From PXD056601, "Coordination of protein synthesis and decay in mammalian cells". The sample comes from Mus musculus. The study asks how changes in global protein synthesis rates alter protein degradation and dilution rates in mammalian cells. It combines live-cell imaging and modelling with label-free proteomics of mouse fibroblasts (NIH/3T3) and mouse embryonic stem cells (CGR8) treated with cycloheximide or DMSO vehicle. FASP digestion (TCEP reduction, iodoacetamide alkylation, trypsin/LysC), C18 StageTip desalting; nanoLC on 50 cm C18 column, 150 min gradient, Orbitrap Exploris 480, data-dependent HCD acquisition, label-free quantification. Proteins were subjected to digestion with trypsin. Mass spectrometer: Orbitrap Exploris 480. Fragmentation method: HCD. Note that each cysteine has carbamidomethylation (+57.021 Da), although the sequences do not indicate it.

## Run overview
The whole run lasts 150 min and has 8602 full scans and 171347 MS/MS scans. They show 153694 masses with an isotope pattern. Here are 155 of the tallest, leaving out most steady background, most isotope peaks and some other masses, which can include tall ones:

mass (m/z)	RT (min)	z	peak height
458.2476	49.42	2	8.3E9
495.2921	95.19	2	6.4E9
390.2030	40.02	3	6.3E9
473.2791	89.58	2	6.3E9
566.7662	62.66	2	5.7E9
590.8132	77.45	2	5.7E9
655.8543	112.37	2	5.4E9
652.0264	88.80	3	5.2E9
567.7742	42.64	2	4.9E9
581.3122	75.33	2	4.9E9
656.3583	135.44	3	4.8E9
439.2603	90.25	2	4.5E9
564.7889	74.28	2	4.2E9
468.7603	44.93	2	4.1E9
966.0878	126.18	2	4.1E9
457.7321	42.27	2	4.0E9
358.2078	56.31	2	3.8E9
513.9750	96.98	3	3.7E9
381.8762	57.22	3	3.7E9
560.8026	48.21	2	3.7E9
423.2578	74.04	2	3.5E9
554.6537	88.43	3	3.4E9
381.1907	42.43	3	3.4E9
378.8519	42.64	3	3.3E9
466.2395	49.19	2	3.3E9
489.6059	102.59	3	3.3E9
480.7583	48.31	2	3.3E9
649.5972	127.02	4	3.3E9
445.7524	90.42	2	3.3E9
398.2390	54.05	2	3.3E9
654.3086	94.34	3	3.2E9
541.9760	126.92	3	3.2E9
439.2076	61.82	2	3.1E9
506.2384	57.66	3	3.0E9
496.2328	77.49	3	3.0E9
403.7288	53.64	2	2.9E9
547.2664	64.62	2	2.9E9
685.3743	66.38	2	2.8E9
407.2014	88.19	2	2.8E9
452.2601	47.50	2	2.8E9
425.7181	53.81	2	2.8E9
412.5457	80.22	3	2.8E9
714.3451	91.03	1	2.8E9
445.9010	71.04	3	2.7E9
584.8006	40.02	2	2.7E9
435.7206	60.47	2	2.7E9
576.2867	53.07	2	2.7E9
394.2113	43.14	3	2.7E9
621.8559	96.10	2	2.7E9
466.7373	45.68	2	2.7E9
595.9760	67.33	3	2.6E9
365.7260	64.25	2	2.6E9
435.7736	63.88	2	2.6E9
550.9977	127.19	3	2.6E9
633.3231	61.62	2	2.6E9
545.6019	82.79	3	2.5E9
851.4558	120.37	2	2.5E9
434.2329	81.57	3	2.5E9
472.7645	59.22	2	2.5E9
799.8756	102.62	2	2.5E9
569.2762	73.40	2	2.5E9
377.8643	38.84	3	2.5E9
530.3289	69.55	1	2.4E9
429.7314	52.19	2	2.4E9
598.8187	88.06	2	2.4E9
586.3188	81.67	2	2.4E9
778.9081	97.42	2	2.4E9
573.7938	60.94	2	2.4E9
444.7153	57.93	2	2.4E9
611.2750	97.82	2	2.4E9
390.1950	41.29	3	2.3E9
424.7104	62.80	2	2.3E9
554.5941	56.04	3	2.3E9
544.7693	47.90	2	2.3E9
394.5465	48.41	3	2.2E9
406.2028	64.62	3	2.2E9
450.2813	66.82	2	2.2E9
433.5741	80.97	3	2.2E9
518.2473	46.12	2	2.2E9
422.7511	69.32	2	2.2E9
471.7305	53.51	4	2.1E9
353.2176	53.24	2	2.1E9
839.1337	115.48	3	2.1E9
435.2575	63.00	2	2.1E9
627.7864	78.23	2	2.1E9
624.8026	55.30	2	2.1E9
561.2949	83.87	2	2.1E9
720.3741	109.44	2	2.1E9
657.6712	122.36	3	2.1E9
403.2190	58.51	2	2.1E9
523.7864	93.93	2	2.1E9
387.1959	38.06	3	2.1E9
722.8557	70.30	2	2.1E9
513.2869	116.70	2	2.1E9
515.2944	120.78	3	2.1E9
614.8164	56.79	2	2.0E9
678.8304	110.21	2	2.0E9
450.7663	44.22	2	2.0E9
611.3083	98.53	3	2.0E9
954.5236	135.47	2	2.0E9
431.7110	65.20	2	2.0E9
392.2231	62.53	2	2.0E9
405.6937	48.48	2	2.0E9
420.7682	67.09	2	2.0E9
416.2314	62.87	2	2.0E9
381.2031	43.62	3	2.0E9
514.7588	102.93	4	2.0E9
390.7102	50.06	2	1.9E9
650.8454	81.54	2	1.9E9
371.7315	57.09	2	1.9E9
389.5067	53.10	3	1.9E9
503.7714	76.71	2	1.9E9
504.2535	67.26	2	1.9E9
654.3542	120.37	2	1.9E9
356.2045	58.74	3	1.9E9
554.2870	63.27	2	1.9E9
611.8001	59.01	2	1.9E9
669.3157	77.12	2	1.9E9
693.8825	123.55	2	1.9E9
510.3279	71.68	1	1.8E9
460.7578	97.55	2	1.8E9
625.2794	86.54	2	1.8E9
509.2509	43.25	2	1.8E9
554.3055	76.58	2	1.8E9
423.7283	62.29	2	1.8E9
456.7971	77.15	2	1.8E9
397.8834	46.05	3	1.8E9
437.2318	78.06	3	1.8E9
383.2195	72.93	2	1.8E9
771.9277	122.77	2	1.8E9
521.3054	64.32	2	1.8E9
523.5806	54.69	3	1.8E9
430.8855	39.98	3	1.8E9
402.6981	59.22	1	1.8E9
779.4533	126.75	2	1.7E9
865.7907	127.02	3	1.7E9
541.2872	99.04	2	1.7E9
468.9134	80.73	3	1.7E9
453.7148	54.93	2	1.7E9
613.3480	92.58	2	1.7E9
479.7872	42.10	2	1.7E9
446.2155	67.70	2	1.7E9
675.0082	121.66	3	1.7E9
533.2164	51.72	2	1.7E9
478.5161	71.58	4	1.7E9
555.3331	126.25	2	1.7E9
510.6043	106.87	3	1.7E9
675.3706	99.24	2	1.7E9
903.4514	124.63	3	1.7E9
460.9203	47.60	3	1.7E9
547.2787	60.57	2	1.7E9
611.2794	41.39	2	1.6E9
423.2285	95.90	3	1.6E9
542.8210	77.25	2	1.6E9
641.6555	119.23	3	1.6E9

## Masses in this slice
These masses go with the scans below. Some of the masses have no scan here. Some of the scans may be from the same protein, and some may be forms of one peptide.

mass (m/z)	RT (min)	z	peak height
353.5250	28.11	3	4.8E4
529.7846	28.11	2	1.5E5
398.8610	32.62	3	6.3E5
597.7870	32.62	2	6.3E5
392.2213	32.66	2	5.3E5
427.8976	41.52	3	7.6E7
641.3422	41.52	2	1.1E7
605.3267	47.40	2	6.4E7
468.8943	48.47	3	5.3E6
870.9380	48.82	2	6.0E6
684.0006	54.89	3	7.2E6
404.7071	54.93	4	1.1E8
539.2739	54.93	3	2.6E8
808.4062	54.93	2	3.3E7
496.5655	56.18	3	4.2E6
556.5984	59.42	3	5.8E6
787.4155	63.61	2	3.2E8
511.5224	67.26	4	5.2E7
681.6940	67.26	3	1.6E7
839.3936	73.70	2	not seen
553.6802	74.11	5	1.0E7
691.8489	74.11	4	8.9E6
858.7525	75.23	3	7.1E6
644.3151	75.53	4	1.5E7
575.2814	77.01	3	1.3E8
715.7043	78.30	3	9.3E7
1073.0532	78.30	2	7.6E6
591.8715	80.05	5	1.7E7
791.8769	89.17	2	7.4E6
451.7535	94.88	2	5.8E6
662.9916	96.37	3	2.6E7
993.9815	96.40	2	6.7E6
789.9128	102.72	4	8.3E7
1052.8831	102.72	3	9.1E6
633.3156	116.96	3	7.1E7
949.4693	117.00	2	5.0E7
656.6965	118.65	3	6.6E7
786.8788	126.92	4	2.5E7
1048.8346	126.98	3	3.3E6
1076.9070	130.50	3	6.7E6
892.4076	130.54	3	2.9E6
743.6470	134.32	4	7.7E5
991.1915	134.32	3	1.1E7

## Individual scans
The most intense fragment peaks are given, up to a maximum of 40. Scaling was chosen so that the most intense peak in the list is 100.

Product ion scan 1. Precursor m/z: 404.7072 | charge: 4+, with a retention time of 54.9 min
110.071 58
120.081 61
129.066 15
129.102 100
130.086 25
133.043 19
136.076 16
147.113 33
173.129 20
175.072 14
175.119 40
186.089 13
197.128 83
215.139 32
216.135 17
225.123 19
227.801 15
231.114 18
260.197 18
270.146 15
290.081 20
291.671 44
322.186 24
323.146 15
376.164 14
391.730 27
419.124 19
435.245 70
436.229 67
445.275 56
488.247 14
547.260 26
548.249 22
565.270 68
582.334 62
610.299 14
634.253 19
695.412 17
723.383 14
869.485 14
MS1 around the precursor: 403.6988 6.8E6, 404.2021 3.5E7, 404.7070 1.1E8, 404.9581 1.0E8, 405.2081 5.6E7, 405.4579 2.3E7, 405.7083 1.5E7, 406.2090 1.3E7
What each peak is:
ion	m/z
y1	147.113
y2	260.197
y4	445.275
y5	582.334
y5^2+	291.671
y6	695.412
y7^2+	391.730
y8	869.485
y8^2+	435.245
b2	216.135
b3	376.164
b5	634.253
y1-H2O	129.102
y1-NH3	130.086
HGQ internal	323.146
CEE internal	419.124
LHGQ internal	436.229
immonium H	110.071
immonium C(cam)	133.043
Best candidate: SKCEELSSLHGQLK
Chance of being right: 99%

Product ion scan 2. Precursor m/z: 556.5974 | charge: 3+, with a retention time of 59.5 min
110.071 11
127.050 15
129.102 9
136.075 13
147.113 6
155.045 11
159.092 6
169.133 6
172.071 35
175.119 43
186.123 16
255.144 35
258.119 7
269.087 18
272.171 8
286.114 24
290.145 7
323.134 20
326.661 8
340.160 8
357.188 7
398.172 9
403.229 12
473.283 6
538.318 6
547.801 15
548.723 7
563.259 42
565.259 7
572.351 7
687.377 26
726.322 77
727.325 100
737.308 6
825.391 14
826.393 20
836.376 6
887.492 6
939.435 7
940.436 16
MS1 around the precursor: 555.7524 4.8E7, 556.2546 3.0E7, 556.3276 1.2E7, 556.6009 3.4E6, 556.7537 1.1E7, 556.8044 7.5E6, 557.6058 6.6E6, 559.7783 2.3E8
What each peak is:
ion	m/z
y1	175.119
y4	473.283
y5	572.351
y6	687.377
b7^2+	398.172
b9^2+	548.723
y3-NH3	357.188
immonium H	110.071
immonium W	159.092
Best candidate: SDRPSHDWDVVQAR
Chance of being right: 90%

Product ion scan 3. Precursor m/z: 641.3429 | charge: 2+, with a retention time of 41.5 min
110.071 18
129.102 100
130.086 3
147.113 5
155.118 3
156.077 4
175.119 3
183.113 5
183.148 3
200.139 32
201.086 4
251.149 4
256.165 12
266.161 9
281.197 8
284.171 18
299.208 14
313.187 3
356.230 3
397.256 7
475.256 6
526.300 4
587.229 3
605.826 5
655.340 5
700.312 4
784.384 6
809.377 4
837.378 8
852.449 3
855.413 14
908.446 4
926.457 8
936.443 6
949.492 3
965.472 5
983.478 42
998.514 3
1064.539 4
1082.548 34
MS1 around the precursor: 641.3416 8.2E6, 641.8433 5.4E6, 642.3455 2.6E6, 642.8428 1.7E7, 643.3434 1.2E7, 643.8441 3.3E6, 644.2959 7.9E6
What each peak is:
ion	m/z
y1	147.113
y2	284.171
y3	397.256
y4	526.300
y5	655.340
y6	784.384
y7	855.413
y8	926.457
y9	983.478
y10	1082.548
y11^2+	605.826
b2	200.139
b3	299.208
b4	356.230
b10	998.514
y1-H2O	129.102
y1-NH3	130.086
y2-H2O	266.161
y8-H2O	908.446
y9-H2O	965.472
y10-H2O	1064.539
b2-NH3	183.113
b3-H2O	281.197
AE internal	201.086
LH internal	251.149
immonium H	110.071
Best candidate: AKVGAAEEELHK
Chance of being right: 99%

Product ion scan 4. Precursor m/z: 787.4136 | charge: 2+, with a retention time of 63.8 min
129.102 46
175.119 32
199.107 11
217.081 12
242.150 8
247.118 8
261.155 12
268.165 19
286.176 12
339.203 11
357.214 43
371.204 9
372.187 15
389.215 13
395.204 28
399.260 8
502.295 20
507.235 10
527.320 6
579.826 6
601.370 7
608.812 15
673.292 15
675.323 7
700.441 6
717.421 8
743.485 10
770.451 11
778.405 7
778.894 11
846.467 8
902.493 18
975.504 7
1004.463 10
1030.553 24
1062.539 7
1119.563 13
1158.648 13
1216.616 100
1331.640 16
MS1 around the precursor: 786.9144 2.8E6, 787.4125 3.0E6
What each peak is:
ion	m/z
y1	175.119
y6	700.441
y8	902.493
y9	1030.553
y10	1158.648
y10^2+	579.826
b2	217.081
p-H2O^2+	778.405
p-NH3^2+	778.894
Best candidate: SEAQKQSDELALVR
Chance of being right: 90%

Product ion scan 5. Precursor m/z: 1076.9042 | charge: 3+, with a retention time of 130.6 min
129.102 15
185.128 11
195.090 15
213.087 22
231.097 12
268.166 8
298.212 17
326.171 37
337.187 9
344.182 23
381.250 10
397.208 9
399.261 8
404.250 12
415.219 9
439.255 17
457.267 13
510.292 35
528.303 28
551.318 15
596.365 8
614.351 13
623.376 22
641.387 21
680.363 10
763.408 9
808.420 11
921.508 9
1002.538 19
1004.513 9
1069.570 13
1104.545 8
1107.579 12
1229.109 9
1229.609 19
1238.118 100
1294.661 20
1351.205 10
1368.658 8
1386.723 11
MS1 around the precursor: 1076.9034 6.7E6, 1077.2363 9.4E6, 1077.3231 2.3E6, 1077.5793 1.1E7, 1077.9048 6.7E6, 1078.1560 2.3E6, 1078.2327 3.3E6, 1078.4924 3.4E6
What each peak is:
ion	m/z
y3	404.250
y4	551.318
y5	680.363
y6	808.420
y7	921.508
y8	1107.579
y18^2+	1104.545
y21^2+	1238.118
y22^2+	1294.661
y23^2+	1351.205
y24^2+	1386.723
b2	231.097
b3	344.182
b4	457.267
b5	528.303
b6	641.387
y1-H2O	129.102
y21-H2O^2+	1229.109
y21-NH3^2+	1229.609
b2-H2O	213.087
b3-H2O	326.171
b4-H2O	439.255
b5-H2O	510.292
b6-H2O	623.376
LA internal	185.128
LPG internal	268.166
LLA internal	298.212
LLPG internal	381.250
TLLA internal	399.261
Best candidate: ETLLALLPGLSISAHQNYAEWLQEFKEK
Chance of being right: 90%

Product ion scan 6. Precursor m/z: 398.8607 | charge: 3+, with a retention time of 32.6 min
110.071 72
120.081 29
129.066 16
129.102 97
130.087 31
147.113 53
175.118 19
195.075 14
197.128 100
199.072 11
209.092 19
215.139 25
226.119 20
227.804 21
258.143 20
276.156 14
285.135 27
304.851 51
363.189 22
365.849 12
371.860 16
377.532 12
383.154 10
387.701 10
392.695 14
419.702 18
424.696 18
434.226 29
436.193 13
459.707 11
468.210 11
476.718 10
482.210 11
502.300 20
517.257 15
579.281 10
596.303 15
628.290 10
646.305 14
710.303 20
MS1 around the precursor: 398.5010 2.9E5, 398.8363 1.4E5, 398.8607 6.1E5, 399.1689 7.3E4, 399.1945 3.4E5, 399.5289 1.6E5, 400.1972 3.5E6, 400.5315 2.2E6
What each peak is:
ion	m/z
y1	147.113
y2	276.156
y3	363.189
y4	434.226
y6	710.303
y7^2+	419.702
y8^2+	476.718
y1-H2O	129.102
y1-NH3	130.087
y2-H2O	258.143
y6-CH4SO	646.305
y7-CH4SO^2+	387.701
y8-NH3^2+	468.210
b5-H2O	596.303
a2	215.139
Best candidate: ELNKEM(ox)ASEK
Chance of being right: 99%

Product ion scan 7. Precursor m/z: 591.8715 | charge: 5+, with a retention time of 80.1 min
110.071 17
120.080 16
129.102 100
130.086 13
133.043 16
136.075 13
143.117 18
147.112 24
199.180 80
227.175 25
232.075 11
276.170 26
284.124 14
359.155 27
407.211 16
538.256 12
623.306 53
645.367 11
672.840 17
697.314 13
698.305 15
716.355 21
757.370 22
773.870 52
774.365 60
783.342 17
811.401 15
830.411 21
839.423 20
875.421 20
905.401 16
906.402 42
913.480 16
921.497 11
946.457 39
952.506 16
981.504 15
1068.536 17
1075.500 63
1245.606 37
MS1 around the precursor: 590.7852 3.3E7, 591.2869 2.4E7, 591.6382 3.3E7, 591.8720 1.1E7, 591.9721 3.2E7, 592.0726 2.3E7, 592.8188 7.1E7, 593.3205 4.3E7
What each peak is:
ion	m/z
y1	147.112
y5	623.306
y6	783.342
b8	905.401
y1-H2O	129.102
y1-NH3	130.086
immonium H	110.071
immonium C(cam)	133.043
immonium Y	136.075
Best candidate: EHTSHLEAELEKHMAAASAECQNYAK
Chance of being right: 60%

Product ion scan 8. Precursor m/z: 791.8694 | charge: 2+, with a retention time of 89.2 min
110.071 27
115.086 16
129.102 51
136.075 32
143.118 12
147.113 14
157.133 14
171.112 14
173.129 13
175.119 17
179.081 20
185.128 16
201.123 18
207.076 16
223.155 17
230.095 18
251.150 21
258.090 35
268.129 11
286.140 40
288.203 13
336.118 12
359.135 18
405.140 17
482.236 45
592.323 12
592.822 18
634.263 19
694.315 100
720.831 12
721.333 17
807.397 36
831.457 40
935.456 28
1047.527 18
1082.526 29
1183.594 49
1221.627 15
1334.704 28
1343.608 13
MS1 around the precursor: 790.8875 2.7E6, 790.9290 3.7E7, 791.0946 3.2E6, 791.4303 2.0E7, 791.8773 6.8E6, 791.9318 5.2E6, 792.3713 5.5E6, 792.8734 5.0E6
What each peak is:
ion	m/z
y1	175.119
y4	482.236
y6	694.315
y7	807.397
y8	935.456
y9	1082.526
y11	1343.608
y12^2+	720.831
a2	115.086
PCT internal	359.135
PCTFQ internal	634.263
immonium Y	136.075
y12^2+ isotope	721.333
Best candidate: AAPCTFQIPDGSYR
Chance of being right: 99%

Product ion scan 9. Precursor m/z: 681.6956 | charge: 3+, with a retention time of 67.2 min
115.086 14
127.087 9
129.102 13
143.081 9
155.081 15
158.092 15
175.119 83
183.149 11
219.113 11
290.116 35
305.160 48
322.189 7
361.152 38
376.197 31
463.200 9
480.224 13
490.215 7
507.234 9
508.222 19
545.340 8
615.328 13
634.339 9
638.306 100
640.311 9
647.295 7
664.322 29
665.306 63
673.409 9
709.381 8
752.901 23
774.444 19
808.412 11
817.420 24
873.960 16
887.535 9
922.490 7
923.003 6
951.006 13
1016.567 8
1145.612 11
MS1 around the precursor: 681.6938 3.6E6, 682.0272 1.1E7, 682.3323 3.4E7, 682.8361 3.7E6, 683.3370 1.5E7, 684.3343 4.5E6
What each peak is:
ion	m/z
y1	175.119
y4	545.340
y6	774.444
y7	887.535
y8	1016.567
y9	1145.612
y12^2+	709.381
y13^2+	752.901
y14^2+	817.420
y15^2+	873.960
y16^2+	922.490
y16^3+	615.328
y17^2+	951.006
y17^3+	634.339
b2	143.081
y1-NH3	158.092
y14-H2O^2+	808.412
a2	115.086
Best candidate: AAGPLESSGKEEITQLKER
Chance of being right: 99%

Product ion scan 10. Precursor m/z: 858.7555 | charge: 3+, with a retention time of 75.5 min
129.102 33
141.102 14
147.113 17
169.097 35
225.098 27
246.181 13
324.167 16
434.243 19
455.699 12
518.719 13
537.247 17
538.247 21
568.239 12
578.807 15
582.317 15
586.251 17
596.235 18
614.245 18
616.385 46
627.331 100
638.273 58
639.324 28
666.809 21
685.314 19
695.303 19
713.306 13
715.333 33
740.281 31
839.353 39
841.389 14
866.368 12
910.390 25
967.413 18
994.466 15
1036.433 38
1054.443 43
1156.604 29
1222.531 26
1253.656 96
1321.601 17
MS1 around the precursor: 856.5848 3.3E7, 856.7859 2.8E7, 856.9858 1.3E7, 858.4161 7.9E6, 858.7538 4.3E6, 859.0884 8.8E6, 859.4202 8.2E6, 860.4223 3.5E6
What each peak is:
ion	m/z
y1	147.113
y5	616.385
y10	1156.604
y10^2+	578.807
y11	1253.656
y11^2+	627.331
b2	225.098
b3	324.167
b5	568.239
b7	740.281
b8	839.353
b9	910.390
b9^2+	455.699
b10	967.413
b11	1054.443
b13	1222.531
b14	1321.601
y1-H2O	129.102
b11-H2O	1036.433
b11-H2O^2+	518.719
PA-CO internal	141.102
PA internal	169.097
PPAEQD internal	638.273
Best candidate: SHVEDGDVAGSPAVPPAEQDPMKLK
Chance of being right: 99%

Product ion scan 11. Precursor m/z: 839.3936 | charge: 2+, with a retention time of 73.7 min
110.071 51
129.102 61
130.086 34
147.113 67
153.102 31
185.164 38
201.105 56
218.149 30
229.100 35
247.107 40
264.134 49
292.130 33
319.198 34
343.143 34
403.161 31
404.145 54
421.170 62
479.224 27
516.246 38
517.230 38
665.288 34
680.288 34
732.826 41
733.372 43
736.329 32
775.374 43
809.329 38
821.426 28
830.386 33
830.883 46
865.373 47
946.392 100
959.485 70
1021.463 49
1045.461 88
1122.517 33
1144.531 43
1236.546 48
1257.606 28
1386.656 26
What each peak is:
ion	m/z
y1	147.113
y2	218.149
y3	319.198
y6	680.288
y7	809.329
y8	946.392
y9	1045.461
y10	1144.531
y11	1257.606
y12	1386.656
y13^2+	775.374
b2	292.130
b3	421.170
y1-H2O	129.102
y1-NH3	130.086
b3-H2O	403.161
b3-NH3	404.145
b4-H2O	516.246
b4-NH3	517.230
a2	264.134
p-H2O^2+	830.386
p-NH3^2+	830.883
immonium H	110.071
Best candidate: QYELVVHEDMDTAK
Chance of being right: 99%
Likely interfering peptide: VLPMNTGVEAGETACK (2+, m/z 838.90): y4 479.224, y6 665.288, y7 736.329, y8 865.373, y10 1021.463, y12 1236.546

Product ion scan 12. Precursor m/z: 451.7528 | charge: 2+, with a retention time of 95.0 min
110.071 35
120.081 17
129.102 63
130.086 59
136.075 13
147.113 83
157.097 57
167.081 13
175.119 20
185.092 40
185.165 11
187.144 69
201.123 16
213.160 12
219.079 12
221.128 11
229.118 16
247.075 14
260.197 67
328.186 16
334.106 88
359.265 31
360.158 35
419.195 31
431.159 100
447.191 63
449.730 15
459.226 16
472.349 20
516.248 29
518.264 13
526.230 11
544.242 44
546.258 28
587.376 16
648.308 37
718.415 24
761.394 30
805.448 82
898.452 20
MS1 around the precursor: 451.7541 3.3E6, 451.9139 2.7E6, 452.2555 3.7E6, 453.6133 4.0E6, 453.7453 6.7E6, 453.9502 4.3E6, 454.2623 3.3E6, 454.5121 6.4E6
What each peak is:
ion	m/z
y1	147.113
y2	260.197
y3	359.265
y4	472.349
y5	587.376
y6	718.415
y7	805.448
b2	185.092
b4	431.159
b5	544.242
y1-H2O	129.102
y1-NH3	130.086
b2-H2O	167.081
b5-H2O	526.230
a2	157.097
a5	516.248
IV-CO internal	185.165
DI-CO internal	201.123
IV internal	213.160
SM internal	219.079
DI internal	229.118
MD internal	247.075
DIV internal	328.186
SMD internal	334.106
MDI internal	360.158
SMDI internal	447.191
MDIV internal	459.226
Best candidate: PSMDIVLK
Chance of being right: 99%

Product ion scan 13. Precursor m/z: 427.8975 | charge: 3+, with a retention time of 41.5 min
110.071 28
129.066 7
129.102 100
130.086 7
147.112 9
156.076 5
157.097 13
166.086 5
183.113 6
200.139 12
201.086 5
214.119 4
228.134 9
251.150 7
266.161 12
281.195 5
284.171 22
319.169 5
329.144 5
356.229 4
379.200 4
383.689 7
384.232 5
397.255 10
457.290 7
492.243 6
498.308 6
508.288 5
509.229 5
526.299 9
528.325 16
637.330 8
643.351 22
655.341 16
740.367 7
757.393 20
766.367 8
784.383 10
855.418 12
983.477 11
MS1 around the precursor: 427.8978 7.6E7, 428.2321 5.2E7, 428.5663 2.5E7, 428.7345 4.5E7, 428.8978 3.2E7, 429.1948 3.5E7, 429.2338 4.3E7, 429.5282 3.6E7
The same neutral mass as scan 3, in a different charge state and at about the same time. Shared peaks include scan 3's y1, y2, y3, y4, y5, y6, y7 and y9.
What each peak is:
ion	m/z
y1	147.112
y2	284.171
y3	397.255
y4	526.299
y5	655.341
y6	784.383
y7	855.418
y9	983.477
y9^2+	492.243
b2	200.139
b4	356.229
b6	498.308
y1-H2O	129.102
y1-NH3	130.086
y2-H2O	266.161
y4-H2O	508.288
y5-H2O	637.330
y5-H2O^2+	319.169
y6-H2O	766.367
y6-H2O^2+	383.689
b2-NH3	183.113
b3-H2O	281.195
GA internal	129.066
VG internal	157.097
AE internal	201.086
VGA internal	228.134
LH internal	251.150
GAAE internal	329.144
immonium H	110.071
Best candidate: AKVGAAEEELHK
Chance of being right: 99%

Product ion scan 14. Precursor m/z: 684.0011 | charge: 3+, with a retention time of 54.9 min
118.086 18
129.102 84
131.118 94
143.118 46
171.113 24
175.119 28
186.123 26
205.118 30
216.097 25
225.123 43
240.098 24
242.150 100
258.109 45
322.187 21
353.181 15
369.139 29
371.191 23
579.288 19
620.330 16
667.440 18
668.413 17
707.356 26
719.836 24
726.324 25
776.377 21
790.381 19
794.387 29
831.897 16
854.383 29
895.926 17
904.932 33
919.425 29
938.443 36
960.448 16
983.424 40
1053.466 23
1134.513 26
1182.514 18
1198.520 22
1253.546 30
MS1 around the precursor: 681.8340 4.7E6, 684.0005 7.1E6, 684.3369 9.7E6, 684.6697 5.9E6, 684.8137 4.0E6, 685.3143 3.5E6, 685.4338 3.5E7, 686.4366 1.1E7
What each peak is:
ion	m/z
y1	118.086
y2	205.118
y6	620.330
y7	707.356
y8	794.387
y10	938.443
y11	1053.466
y12	1182.514
y13	1253.546
y15^2+	719.836
y16^2+	776.377
y18^2+	904.932
b2	242.150
b3	371.191
y17-NH3^2+	831.897
y18-H2O^2+	895.926
y19-NH3^2+	960.448
b2-NH3	225.123
b3-H2O	353.181
LG-CO internal	143.118
LG internal	171.113
GK internal	186.123
QE-H2O internal	240.098
QE internal	258.109
Best candidate: LQEQLGKAEDGSSSKEGTSV
Chance of being right: 99%

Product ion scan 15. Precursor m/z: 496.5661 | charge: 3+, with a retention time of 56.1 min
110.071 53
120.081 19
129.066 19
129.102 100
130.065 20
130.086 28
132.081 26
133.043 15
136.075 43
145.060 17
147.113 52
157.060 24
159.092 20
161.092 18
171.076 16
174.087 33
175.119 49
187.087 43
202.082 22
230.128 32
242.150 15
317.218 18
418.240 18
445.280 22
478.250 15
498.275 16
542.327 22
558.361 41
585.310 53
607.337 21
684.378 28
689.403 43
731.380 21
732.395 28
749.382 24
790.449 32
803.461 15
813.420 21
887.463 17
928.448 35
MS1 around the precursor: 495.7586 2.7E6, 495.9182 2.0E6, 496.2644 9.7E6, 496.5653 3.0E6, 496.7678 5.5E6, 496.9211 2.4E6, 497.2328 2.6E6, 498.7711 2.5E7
What each peak is:
ion	m/z
y1	175.119
y4	498.275
y5	585.310
y6	684.378
y7	813.420
y8	928.448
a2	230.128
immonium H	110.071
immonium W	159.092
Best candidate: AWSSQDEVSSHVR
Chance of being right: 99%
Likely interfering peptide: NSTMIQAVK (2+, m/z 496.26): y1 147.113, b2 202.082, y3 317.218, y4 445.280, y5 558.361, y6 689.403, y7 790.449

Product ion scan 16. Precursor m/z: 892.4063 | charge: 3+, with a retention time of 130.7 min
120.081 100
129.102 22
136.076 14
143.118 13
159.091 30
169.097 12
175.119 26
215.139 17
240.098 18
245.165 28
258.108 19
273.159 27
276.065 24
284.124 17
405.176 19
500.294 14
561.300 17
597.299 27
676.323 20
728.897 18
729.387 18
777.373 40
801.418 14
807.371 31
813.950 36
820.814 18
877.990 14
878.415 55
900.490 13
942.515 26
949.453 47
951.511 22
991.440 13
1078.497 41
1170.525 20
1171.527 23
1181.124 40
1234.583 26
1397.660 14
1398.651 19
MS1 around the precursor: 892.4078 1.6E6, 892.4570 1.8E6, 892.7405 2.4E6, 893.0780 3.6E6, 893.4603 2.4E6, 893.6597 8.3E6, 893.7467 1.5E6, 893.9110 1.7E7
What each peak is:
ion	m/z
y1	175.119
y7	777.373
y8	878.415
y9	949.453
y10	1078.497
y12	1234.583
b2	258.108
b3	405.176
b2-H2O	240.098
PA internal	169.097
immonium F	120.081
immonium W	159.091
Best candidate: EQFWPAVCEFFGVEATGEESSIR
Chance of being right: 90%

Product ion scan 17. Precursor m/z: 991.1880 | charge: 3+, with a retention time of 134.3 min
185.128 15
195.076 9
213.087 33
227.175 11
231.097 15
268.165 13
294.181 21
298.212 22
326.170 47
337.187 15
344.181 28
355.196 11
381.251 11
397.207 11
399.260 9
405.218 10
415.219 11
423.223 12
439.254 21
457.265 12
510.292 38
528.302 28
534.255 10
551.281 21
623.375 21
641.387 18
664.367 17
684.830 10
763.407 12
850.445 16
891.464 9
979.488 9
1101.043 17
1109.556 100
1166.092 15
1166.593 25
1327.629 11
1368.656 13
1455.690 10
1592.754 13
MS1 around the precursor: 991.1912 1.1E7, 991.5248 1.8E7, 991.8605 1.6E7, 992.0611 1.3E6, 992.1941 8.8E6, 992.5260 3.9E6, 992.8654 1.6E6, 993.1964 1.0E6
Against scan 5, the neutral mass is about 257.15 Da lighter. The peaks in common include that scan's b2, b3, b4, b5 and b6. Moved by the same mass, divided by the ion's charge: that scan's y5 to 423.223 (y3 here), y6 to 551.281 (y4 here), y7 to 664.367 (y5 here), y8 to 850.445 (y6 here), y21^2+ to 1109.556 (y19^2+ here).
What each peak is:
ion	m/z
y2	294.181
y3	423.223
y4	551.281
y5	664.367
y6	850.445
y7	979.488
y10	1327.629
y11	1455.690
y12	1592.754
y19^2+	1109.556
y20^2+	1166.092
b2	231.097
b3	344.181
b4	457.265
b5	528.302
b6	641.387
y4-NH3	534.255
y19-NH3^2+	1101.043
b2-H2O	213.087
b3-H2O	326.170
b4-H2O	439.254
b5-H2O	510.292
b6-H2O	623.375
LA internal	185.128
LL internal	227.175
LPG internal	268.165
LLA internal	298.212
PGLS internal	355.196
LLPG internal	381.251
TLLA internal	399.260
y20^2+ isotope	1166.593
Best candidate: ETLLALLPGLSISAHQNYAEWLQEFK
Chance of being right: 99%

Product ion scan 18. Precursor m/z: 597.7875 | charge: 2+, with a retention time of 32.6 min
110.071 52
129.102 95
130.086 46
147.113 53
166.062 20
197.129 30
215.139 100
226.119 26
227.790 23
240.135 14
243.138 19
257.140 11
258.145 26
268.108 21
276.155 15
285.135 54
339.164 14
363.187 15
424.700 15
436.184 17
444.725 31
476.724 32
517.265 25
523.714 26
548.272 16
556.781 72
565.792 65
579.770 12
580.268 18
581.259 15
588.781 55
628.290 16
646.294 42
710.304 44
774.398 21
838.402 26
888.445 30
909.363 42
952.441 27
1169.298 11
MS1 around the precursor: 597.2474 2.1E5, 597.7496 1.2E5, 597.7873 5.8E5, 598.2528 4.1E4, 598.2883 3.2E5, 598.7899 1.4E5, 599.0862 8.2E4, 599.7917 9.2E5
The same neutral mass as scan 6, at another charge and at about the same time. The peaks in common include scan 6's y1, y2, y3, y6 and y8^2+.
What each peak is:
ion	m/z
y1	147.113
y2	276.155
y3	363.187
y5	581.259
y6	710.304
y7	838.402
y8	952.441
y8^2+	476.724
y1-H2O	129.102
y1-NH3	130.086
y2-H2O	258.145
y5-CH4SO	517.265
y7-CH4SO	774.398
y8-CH4SO	888.445
y8-CH4SO^2+	444.725
b3-H2O	339.164
a2	215.139
p-CH4SO^2+	565.792
p-H2O^2+	588.781
Best candidate: ELNKEM(ox)ASEK
Chance of being right: 99%

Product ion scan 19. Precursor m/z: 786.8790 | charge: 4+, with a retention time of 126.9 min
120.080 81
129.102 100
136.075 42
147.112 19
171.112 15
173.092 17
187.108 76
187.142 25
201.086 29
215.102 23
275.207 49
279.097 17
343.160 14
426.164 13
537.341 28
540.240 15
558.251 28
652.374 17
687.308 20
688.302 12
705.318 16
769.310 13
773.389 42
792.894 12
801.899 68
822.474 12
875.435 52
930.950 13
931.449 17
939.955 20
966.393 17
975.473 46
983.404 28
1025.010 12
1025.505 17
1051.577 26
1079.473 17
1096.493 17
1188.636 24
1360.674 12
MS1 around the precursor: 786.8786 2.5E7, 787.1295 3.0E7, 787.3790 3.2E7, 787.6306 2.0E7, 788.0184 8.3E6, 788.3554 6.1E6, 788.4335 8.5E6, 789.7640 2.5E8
What each peak is:
ion	m/z
y1	147.112
y2	275.207
y4	537.341
y7	822.474
y9	1051.577
y10	1188.636
y13^2+	773.389
y14^2+	801.899
y15^2+	875.435
y16^2+	939.955
y17^2+	975.473
y18^2+	1025.010
b2	215.102
b3	343.160
b5	558.251
b6	705.318
b8	983.404
b9	1096.493
y1-H2O	129.102
y14-H2O^2+	792.894
y16-H2O^2+	930.950
y16-NH3^2+	931.449
b5-H2O	540.240
b6-H2O	687.308
b9-NH3	1079.473
a2	187.108
VA internal	171.112
AE-CO internal	173.092
AE internal	201.086
YD internal	279.097
FYD internal	426.164
immonium F	120.080
immonium Y	136.075
y18^2+ isotope	1025.505
Best candidate: DVQNTFYDIVAEFGPMEHTQAVDYVKK
Chance of being right: 99%

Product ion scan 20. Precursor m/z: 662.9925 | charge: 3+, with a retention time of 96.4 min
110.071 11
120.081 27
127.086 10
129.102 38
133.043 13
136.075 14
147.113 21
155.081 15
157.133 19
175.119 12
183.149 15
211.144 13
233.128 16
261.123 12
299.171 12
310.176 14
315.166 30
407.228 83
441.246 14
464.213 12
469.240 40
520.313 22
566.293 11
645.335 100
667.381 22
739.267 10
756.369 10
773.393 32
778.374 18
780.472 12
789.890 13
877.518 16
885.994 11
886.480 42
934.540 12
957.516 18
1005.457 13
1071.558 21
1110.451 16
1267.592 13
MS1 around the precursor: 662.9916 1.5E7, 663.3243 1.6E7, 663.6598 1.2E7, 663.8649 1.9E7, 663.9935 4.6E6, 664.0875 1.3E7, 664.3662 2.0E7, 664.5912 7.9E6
What each peak is:
ion	m/z
y1	147.113
y2	310.176
y3	407.228
y4	520.313
y5	667.381
y6	780.472
y7	877.518
y8	934.540
b3	315.166
b5	469.240
b6	566.293
b8	778.374
b11	1110.451
y1-H2O	129.102
b7-H2O	645.335
PG-CO internal	127.086
PG internal	155.081
PL-CO internal	183.149
PL internal	211.144
PY-CO internal	233.128
PY internal	261.123
PGPPD internal	464.213
immonium F	120.081
immonium C(cam)	133.043
immonium Y	136.075
Best candidate: KGEPGPPDCDGPLFLPYK
Chance of being right: 99%
Likely interfering peptide: AALNALQPPEFR (2+, m/z 663.86): y1 175.119, b5 441.246, y6 773.393, y7 886.480, y8 957.516, y9 1071.558

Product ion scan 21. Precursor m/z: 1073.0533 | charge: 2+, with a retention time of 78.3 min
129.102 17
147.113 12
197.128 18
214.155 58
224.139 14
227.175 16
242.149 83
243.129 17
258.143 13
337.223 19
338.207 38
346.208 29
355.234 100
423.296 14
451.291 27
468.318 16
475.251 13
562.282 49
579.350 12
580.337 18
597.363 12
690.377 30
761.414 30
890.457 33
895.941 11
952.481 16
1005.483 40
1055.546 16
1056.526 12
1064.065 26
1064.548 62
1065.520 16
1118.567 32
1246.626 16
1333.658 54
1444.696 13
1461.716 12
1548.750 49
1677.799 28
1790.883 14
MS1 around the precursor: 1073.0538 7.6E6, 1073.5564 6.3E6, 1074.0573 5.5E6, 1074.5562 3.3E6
What each peak is:
ion	m/z
y1	147.113
y3	346.208
y4	475.251
y5	562.282
y6	690.377
y7	761.414
y8	890.457
y9	1005.483
y10	1118.567
y11	1246.626
y12	1333.658
y13	1461.716
y14	1548.750
y15	1677.799
y16	1790.883
y16^2+	895.941
y17^2+	952.481
b2	242.149
b3	355.234
b4	468.318
b5	597.363
y1-H2O	129.102
y2-NH3	258.143
y13-NH3	1444.696
b2-H2O	224.139
b3-H2O	337.223
b3-NH3	338.207
b4-NH3	451.291
b5-H2O	579.350
b5-NH3	580.337
a2	214.155
p-NH3^2+	1064.548
LL internal	227.175
Best candidate: QLLLESQSQLDEAKSEAQK
Chance of being right: 99%

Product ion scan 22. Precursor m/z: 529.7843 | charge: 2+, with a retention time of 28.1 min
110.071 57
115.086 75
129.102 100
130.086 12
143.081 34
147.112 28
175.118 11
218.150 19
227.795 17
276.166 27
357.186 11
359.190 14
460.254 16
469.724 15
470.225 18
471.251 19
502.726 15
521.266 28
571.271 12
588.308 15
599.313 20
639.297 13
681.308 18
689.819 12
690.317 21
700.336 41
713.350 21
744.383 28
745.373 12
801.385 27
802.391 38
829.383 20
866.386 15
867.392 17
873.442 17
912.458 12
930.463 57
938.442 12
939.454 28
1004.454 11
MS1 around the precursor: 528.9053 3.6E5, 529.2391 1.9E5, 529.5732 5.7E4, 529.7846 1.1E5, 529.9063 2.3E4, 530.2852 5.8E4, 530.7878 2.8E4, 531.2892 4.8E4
What each peak is:
ion	m/z
y1	147.112
y2	218.150
y4	460.254
y5	588.308
y8	873.442
y9	930.463
b5	471.251
b6	599.313
b7	713.350
b7^2+	357.186
b9	912.458
y1-H2O	129.102
y1-NH3	130.086
p-NH3^2+	521.266
Best candidate: KGEGVQNQAK
Chance of being right: 99%

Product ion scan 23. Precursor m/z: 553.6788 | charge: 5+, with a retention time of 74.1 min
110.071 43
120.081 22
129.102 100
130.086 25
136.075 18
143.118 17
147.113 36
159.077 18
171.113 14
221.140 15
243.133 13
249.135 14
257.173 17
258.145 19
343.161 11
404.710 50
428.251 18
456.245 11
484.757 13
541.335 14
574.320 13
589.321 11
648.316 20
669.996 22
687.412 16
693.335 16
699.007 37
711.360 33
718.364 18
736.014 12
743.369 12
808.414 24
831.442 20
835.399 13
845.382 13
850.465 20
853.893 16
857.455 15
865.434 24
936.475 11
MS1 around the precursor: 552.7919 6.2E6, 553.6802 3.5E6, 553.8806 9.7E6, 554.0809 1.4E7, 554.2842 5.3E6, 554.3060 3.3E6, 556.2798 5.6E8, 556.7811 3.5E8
What each peak is:
ion	m/z
y1	147.113
y5	589.321
y6	718.364
y7	831.442
y8^2+	484.757
y17^3+	669.996
y18^3+	699.007
b4	428.251
b5	541.335
y1-H2O	129.102
y1-NH3	130.086
y2-H2O	258.145
DQV internal	343.161
immonium H	110.071
Best candidate: LKGELESSDQVREHTSHLEAELEK
Chance of being right: 90%
Likely interfering peptide: GLAGPPGMPGPR (2+, m/z 553.79): b2 171.113, y7 711.360, y8 808.414, y9 865.434, y10 936.475

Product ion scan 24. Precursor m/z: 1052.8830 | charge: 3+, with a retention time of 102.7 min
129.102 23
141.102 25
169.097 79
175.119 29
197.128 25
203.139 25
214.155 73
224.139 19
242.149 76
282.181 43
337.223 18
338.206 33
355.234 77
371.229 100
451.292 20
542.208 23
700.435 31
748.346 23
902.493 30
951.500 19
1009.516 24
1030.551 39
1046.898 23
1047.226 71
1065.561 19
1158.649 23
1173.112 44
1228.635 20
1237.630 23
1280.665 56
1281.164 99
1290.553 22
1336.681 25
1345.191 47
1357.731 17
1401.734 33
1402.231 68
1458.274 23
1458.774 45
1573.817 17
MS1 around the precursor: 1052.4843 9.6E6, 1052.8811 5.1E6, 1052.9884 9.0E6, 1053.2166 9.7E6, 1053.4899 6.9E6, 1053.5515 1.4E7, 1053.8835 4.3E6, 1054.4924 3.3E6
Against scan 21, this peptide measures about 1011.54 Da heavier. The peaks in common include scan 21's b2 and b3. Shifted by that mass: that scan's y1 to 1158.649 (y10 here), y3 to 1357.731 (y12 here), y5 to 1573.817 (y14 here).
What each peak is:
ion	m/z
y1	175.119
y6	700.435
y8	902.493
y9	1030.551
y10	1158.649
y12	1357.731
y14	1573.817
y17^2+	951.500
y19^2+	1065.561
y21^2+	1173.112
b2	242.149
b3	355.234
b2-H2O	224.139
b3-H2O	337.223
b3-NH3	338.206
b4-NH3	451.292
b11-H2O	1237.630
a2	214.155
Best candidate: QLLLESQSQLDEAKSEAQKQSDELALVR
Chance of being right: 99%

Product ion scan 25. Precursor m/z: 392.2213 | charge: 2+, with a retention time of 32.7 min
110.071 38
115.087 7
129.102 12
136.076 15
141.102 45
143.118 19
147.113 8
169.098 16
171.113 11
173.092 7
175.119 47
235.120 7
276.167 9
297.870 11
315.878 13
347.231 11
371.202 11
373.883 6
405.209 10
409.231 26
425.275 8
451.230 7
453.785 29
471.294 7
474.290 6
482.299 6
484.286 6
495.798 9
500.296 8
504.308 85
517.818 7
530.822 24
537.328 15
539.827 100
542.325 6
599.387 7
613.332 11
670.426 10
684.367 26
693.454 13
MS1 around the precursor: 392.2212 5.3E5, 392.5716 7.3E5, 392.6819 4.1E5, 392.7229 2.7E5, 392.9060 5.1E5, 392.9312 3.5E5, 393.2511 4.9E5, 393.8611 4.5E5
What each peak is:
ion	m/z
y1	147.113
y3	371.202
y4	484.286
y5	613.332
y6	684.367
b2	171.113
y1-H2O	129.102
a2	143.118
immonium H	110.071
Best candidate: VAELHSK
Chance of being right: 95%

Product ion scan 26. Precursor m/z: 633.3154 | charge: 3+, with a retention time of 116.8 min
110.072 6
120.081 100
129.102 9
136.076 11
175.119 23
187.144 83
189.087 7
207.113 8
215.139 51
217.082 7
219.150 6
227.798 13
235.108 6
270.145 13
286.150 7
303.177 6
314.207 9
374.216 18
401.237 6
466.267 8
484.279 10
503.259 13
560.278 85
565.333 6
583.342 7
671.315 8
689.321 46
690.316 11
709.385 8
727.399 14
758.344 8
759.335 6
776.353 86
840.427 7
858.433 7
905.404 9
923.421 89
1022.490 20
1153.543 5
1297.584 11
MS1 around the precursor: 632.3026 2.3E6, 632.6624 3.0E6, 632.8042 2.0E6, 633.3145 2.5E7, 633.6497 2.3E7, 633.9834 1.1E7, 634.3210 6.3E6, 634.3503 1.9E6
What each peak is:
ion	m/z
y1	175.119
y2	303.177
y3	374.216
y4	503.259
y5	560.278
y6	689.321
y7	776.353
y8	923.421
y9	1022.490
y12	1297.584
b2	215.139
b3	314.207
b4	401.237
y2-NH3	286.150
y6-H2O	671.315
y7-H2O	758.344
y8-H2O	905.404
y13-NH3^2+	690.316
b5-H2O	484.279
b6-H2O	583.342
b8-H2O	727.399
b9-H2O	858.433
a2	187.144
ST internal	189.087
FS-CO internal	207.113
SE internal	217.082
FS internal	235.108
immonium F	120.081
Best candidate: TLVSTVGSMVFSEGEAQR
Chance of being right: 99%

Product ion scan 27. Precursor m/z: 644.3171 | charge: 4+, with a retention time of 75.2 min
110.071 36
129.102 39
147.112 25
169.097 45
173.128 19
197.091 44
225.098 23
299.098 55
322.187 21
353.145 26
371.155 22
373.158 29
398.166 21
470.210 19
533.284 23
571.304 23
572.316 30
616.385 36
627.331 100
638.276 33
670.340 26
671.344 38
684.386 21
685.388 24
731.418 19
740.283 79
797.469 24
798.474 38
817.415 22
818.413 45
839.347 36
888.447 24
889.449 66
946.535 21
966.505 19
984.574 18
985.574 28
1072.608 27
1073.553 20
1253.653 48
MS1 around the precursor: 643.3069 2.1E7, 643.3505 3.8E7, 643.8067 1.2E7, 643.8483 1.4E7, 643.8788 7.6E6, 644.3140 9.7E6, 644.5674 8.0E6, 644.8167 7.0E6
Same neutral mass as scan 10, at another charge and at about the same time. Recurring here: that scan's b2, b7, b8, y1, y5, y11 and y11^2+.
What each peak is:
ion	m/z
y1	147.112
y5	616.385
y11	1253.653
y11^2+	627.331
b2	225.098
b7	740.283
b8	839.347
y1-H2O	129.102
y19-H2O^2+	966.505
PPAEQD internal	638.276
immonium H	110.071
Best candidate: SHVEDGDVAGSPAVPPAEQDPMKLK
Chance of being right: 90%

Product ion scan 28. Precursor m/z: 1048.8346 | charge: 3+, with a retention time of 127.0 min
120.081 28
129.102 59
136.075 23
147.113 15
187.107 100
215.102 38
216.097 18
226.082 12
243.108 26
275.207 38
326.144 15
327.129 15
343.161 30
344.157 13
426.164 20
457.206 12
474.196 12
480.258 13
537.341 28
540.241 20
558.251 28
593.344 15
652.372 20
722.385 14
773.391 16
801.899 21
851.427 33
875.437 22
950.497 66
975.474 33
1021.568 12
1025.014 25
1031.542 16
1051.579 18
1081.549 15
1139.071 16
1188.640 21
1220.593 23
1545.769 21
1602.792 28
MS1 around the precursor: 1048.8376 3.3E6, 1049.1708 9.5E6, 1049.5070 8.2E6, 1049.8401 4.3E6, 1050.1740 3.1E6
Same neutral mass as scan 19, in a different charge state and at about the same time. Recurring here: scan 19's y4, y9, y10, y13^2+, y14^2+, y15^2+, y17^2+ and y18^2+.
What each peak is:
ion	m/z
y1	147.113
y2	275.207
y4	537.341
y5	652.372
y9	1051.579
y10	1188.640
y13	1545.769
y13^2+	773.391
y14	1602.792
y14^2+	801.899
y15^2+	875.437
y17^2+	975.474
y18^2+	1025.014
y19^2+	1081.549
y20^2+	1139.071
y21^2+	1220.593
b2	215.102
b3	343.161
b4	457.206
b5	558.251
y1-H2O	129.102
b5-H2O	540.241
a2	187.107
NT internal	216.097
QN internal	243.108
QNT-H2O internal	326.144
QNT internal	344.157
FYD internal	426.164
immonium F	120.081
immonium Y	136.075
Best candidate: DVQNTFYDIVAEFGPMEHTQAVDYVKK
Chance of being right: 99%

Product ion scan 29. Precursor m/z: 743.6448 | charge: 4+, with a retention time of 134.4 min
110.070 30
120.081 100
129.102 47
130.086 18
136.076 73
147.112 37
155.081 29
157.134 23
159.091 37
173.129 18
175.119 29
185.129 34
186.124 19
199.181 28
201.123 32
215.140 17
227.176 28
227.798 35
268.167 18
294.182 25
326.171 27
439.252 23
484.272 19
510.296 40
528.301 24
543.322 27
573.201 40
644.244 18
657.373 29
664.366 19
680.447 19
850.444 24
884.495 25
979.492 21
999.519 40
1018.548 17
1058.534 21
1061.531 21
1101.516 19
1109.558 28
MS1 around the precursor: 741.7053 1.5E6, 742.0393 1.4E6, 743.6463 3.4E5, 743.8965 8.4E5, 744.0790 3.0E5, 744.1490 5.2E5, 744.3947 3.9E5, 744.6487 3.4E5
The same neutral mass as scan 17, at another charge and at about the same time. The peaks in common include scan 17's b5, y2, y5, y6, y7 and y19^2+.
What each peak is:
ion	m/z
y1	147.112
y2	294.182
y5	664.366
y6	850.444
y7	979.492
y19^2+	1109.558
b5	528.301
y1-H2O	129.102
y1-NH3	130.086
b3-H2O	326.171
b4-H2O	439.252
b5-H2O	510.296
PG internal	155.081
LA-CO internal	157.134
LS-CO internal	173.129
LA internal	185.129
LS internal	201.123
TL internal	215.140
LPG internal	268.167
immonium H	110.070
immonium F	120.081
immonium Y	136.076
immonium W	159.091
Best candidate: ETLLALLPGLSISAHQNYAEWLQEFK
Chance of being right: 90%
Likely interfering peptide: LLLEVSYEAIVDGGINPASLR (3+, m/z 743.74): y1 175.119, b2 227.176, y5 543.322, y9 884.495, y10 999.519, b9 1018.548

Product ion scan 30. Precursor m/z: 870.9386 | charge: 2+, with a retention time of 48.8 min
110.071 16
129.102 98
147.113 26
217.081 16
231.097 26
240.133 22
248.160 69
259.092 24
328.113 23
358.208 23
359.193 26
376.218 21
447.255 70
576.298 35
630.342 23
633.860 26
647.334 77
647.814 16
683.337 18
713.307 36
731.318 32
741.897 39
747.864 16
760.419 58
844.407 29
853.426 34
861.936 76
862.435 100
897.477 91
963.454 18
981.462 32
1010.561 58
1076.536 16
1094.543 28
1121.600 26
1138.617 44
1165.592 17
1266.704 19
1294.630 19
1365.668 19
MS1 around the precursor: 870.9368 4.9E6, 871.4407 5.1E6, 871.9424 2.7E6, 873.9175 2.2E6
What each peak is:
ion	m/z
y1	147.113
y2	248.160
y3	376.218
y4	447.255
y5	576.298
y6	647.334
y7	760.419
y8	897.477
y9	1010.561
y10	1138.617
y11	1266.704
y11^2+	633.860
y13^2+	741.897
b2	259.092
b6	731.318
b7	844.407
b8	981.462
b9	1094.543
b10	1165.592
b11	1294.630
b11^2+	647.814
b12	1365.668
b12^2+	683.337
y1-H2O	129.102
y3-H2O	358.208
y3-NH3	359.193
y10-NH3	1121.600
b3-H2O	328.113
b6-H2O	713.307
b8-H2O	963.454
b9-H2O	1076.536
a2	231.097
p-H2O^2+	861.936
p-NH3^2+	862.435
ES internal	217.081
immonium H	110.071
Best candidate: EESEKQLHLAEAQTK
Chance of being right: 99%

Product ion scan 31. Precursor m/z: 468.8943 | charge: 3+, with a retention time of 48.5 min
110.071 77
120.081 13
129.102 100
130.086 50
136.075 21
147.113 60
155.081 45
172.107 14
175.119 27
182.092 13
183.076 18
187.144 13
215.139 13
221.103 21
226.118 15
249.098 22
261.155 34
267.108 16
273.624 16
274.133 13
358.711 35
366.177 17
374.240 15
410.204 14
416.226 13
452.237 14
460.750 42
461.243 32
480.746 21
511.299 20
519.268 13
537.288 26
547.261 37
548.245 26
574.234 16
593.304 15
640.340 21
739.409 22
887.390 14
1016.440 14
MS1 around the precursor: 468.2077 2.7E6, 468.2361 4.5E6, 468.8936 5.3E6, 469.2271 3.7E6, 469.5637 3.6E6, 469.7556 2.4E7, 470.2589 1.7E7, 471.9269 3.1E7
What each peak is:
ion	m/z
y1	147.113
y9^2+	519.268
b2	267.108
y1-H2O	129.102
y1-NH3	130.086
b2-H2O	249.098
b5-H2O	574.234
b8-H2O	887.390
b9-H2O	1016.440
immonium H	110.071
Best candidate: EHTSHLEAELE(-h2o)K
Chance of being right: 10%
Competing matches: EHTSHLEAE(-h2o)LEK - 10%; EHTSHLE(-h2o)AELEK - 10%; EHTS(-h2o)HLEAELEK - 5%

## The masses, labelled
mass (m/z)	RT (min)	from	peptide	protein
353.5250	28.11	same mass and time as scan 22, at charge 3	KGEGVQNQAK	Rrbp1
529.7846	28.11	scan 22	KGEGVQNQAK	Rrbp1
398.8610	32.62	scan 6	ELNKEM(ox)ASEK	Rrbp1
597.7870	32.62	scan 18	ELNKEM(ox)ASEK	Rrbp1
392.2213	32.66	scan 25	VAELHSK	Rrbp1
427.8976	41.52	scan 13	AKVGAAEEELHK	Rrbp1
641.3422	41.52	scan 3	AKVGAAEEELHK	Rrbp1
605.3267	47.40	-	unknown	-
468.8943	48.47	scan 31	EHTSHLEAELE(-h2o)K (only a guess)	Rrbp1, if the peptide is right
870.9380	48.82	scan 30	EESEKQLHLAEAQTK	Rrbp1
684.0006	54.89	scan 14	LQEQLGKAEDGSSSKEGTSV	Rrbp1
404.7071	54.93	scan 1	SKCEELSSLHGQLK	Rrbp1
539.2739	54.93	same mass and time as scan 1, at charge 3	SKCEELSSLHGQLK	Rrbp1
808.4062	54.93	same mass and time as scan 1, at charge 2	SKCEELSSLHGQLK	Rrbp1
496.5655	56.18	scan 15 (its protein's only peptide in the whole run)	AWSSQDEVSSHVR	Plekhg3 (rests on one peptide)
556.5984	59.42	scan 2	SDRPSHDWDVVQAR	Synpo
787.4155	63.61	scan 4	SEAQKQSDELALVR	Rrbp1
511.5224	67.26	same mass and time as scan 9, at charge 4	AAGPLESSGKEEITQLKER	Rrbp1
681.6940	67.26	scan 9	AAGPLESSGKEEITQLKER	Rrbp1
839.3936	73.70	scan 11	QYELVVHEDMDTAK	Por
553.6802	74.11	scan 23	LKGELESSDQVREHTSHLEAELEK	Rrbp1
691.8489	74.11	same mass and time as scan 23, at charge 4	LKGELESSDQVREHTSHLEAELEK	Rrbp1
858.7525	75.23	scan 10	SHVEDGDVAGSPAVPPAEQDPMKLK	Rrbp1
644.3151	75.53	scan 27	SHVEDGDVAGSPAVPPAEQDPMKLK	Rrbp1
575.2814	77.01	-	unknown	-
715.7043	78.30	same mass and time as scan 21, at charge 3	QLLLESQSQLDEAKSEAQK	Rrbp1
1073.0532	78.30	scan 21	QLLLESQSQLDEAKSEAQK	Rrbp1
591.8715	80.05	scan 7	EHTSHLEAELEKHMAAASAECQNYAK (uncertain)	Rrbp1, if the peptide is right
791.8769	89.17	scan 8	AAPCTFQIPDGSYR	Synpo
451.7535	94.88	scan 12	PSMDIVLK	Rrbp1
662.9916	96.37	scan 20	KGEPGPPDCDGPLFLPYK	Rrbp1
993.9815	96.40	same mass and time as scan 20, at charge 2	KGEPGPPDCDGPLFLPYK	Rrbp1
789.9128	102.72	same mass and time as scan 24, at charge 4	QLLLESQSQLDEAKSEAQKQSDELALVR	Rrbp1
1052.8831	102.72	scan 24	QLLLESQSQLDEAKSEAQKQSDELALVR	Rrbp1
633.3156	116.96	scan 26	TLVSTVGSMVFSEGEAQR	Rrbp1
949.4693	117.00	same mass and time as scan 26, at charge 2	TLVSTVGSMVFSEGEAQR	Rrbp1
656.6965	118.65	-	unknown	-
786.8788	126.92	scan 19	DVQNTFYDIVAEFGPMEHTQAVDYVKK	Por
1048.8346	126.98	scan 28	DVQNTFYDIVAEFGPMEHTQAVDYVKK	Por
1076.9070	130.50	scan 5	ETLLALLPGLSISAHQNYAEWLQEFKEK	Rrbp1
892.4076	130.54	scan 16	EQFWPAVCEFFGVEATGEESSIR	Por
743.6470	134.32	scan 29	ETLLALLPGLSISAHQNYAEWLQEFK	Rrbp1
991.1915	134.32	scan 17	ETLLALLPGLSISAHQNYAEWLQEFK	Rrbp1

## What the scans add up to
- Scans 1, 3, 4, 5, 6, 9, 10, 12, 13, 14, 17, 18, 20, 21, 22, 23, 24, 25, 26, 27, 29 and 30: 18 peptides of Ribosome-binding protein 1 (Rrbp1, Q99PL5). These scans cover residues 370-379, 837-872, 928-937, 1118-1124, 1134-1147, 1250-1292, 1305-1312, 1357-1368, 1383-1406, 1427-1454, 1462-1486, 1529-1547 and 1586-1605 of its 1605 residues. Scans 7 and 31 may belong here too.
- Scans 2 and 8: 2 peptides of Synaptopodin (Synpo, Q8CC35). These scans cover residues 18-31 and 95-108 of its 929 residues.
- Scans 11, 16, 19 and 28: 3 peptides of NADPH--cytochrome P450 reductase (Por, P37040). These scans cover residues 221-257 and 639-665 of its 678 residues.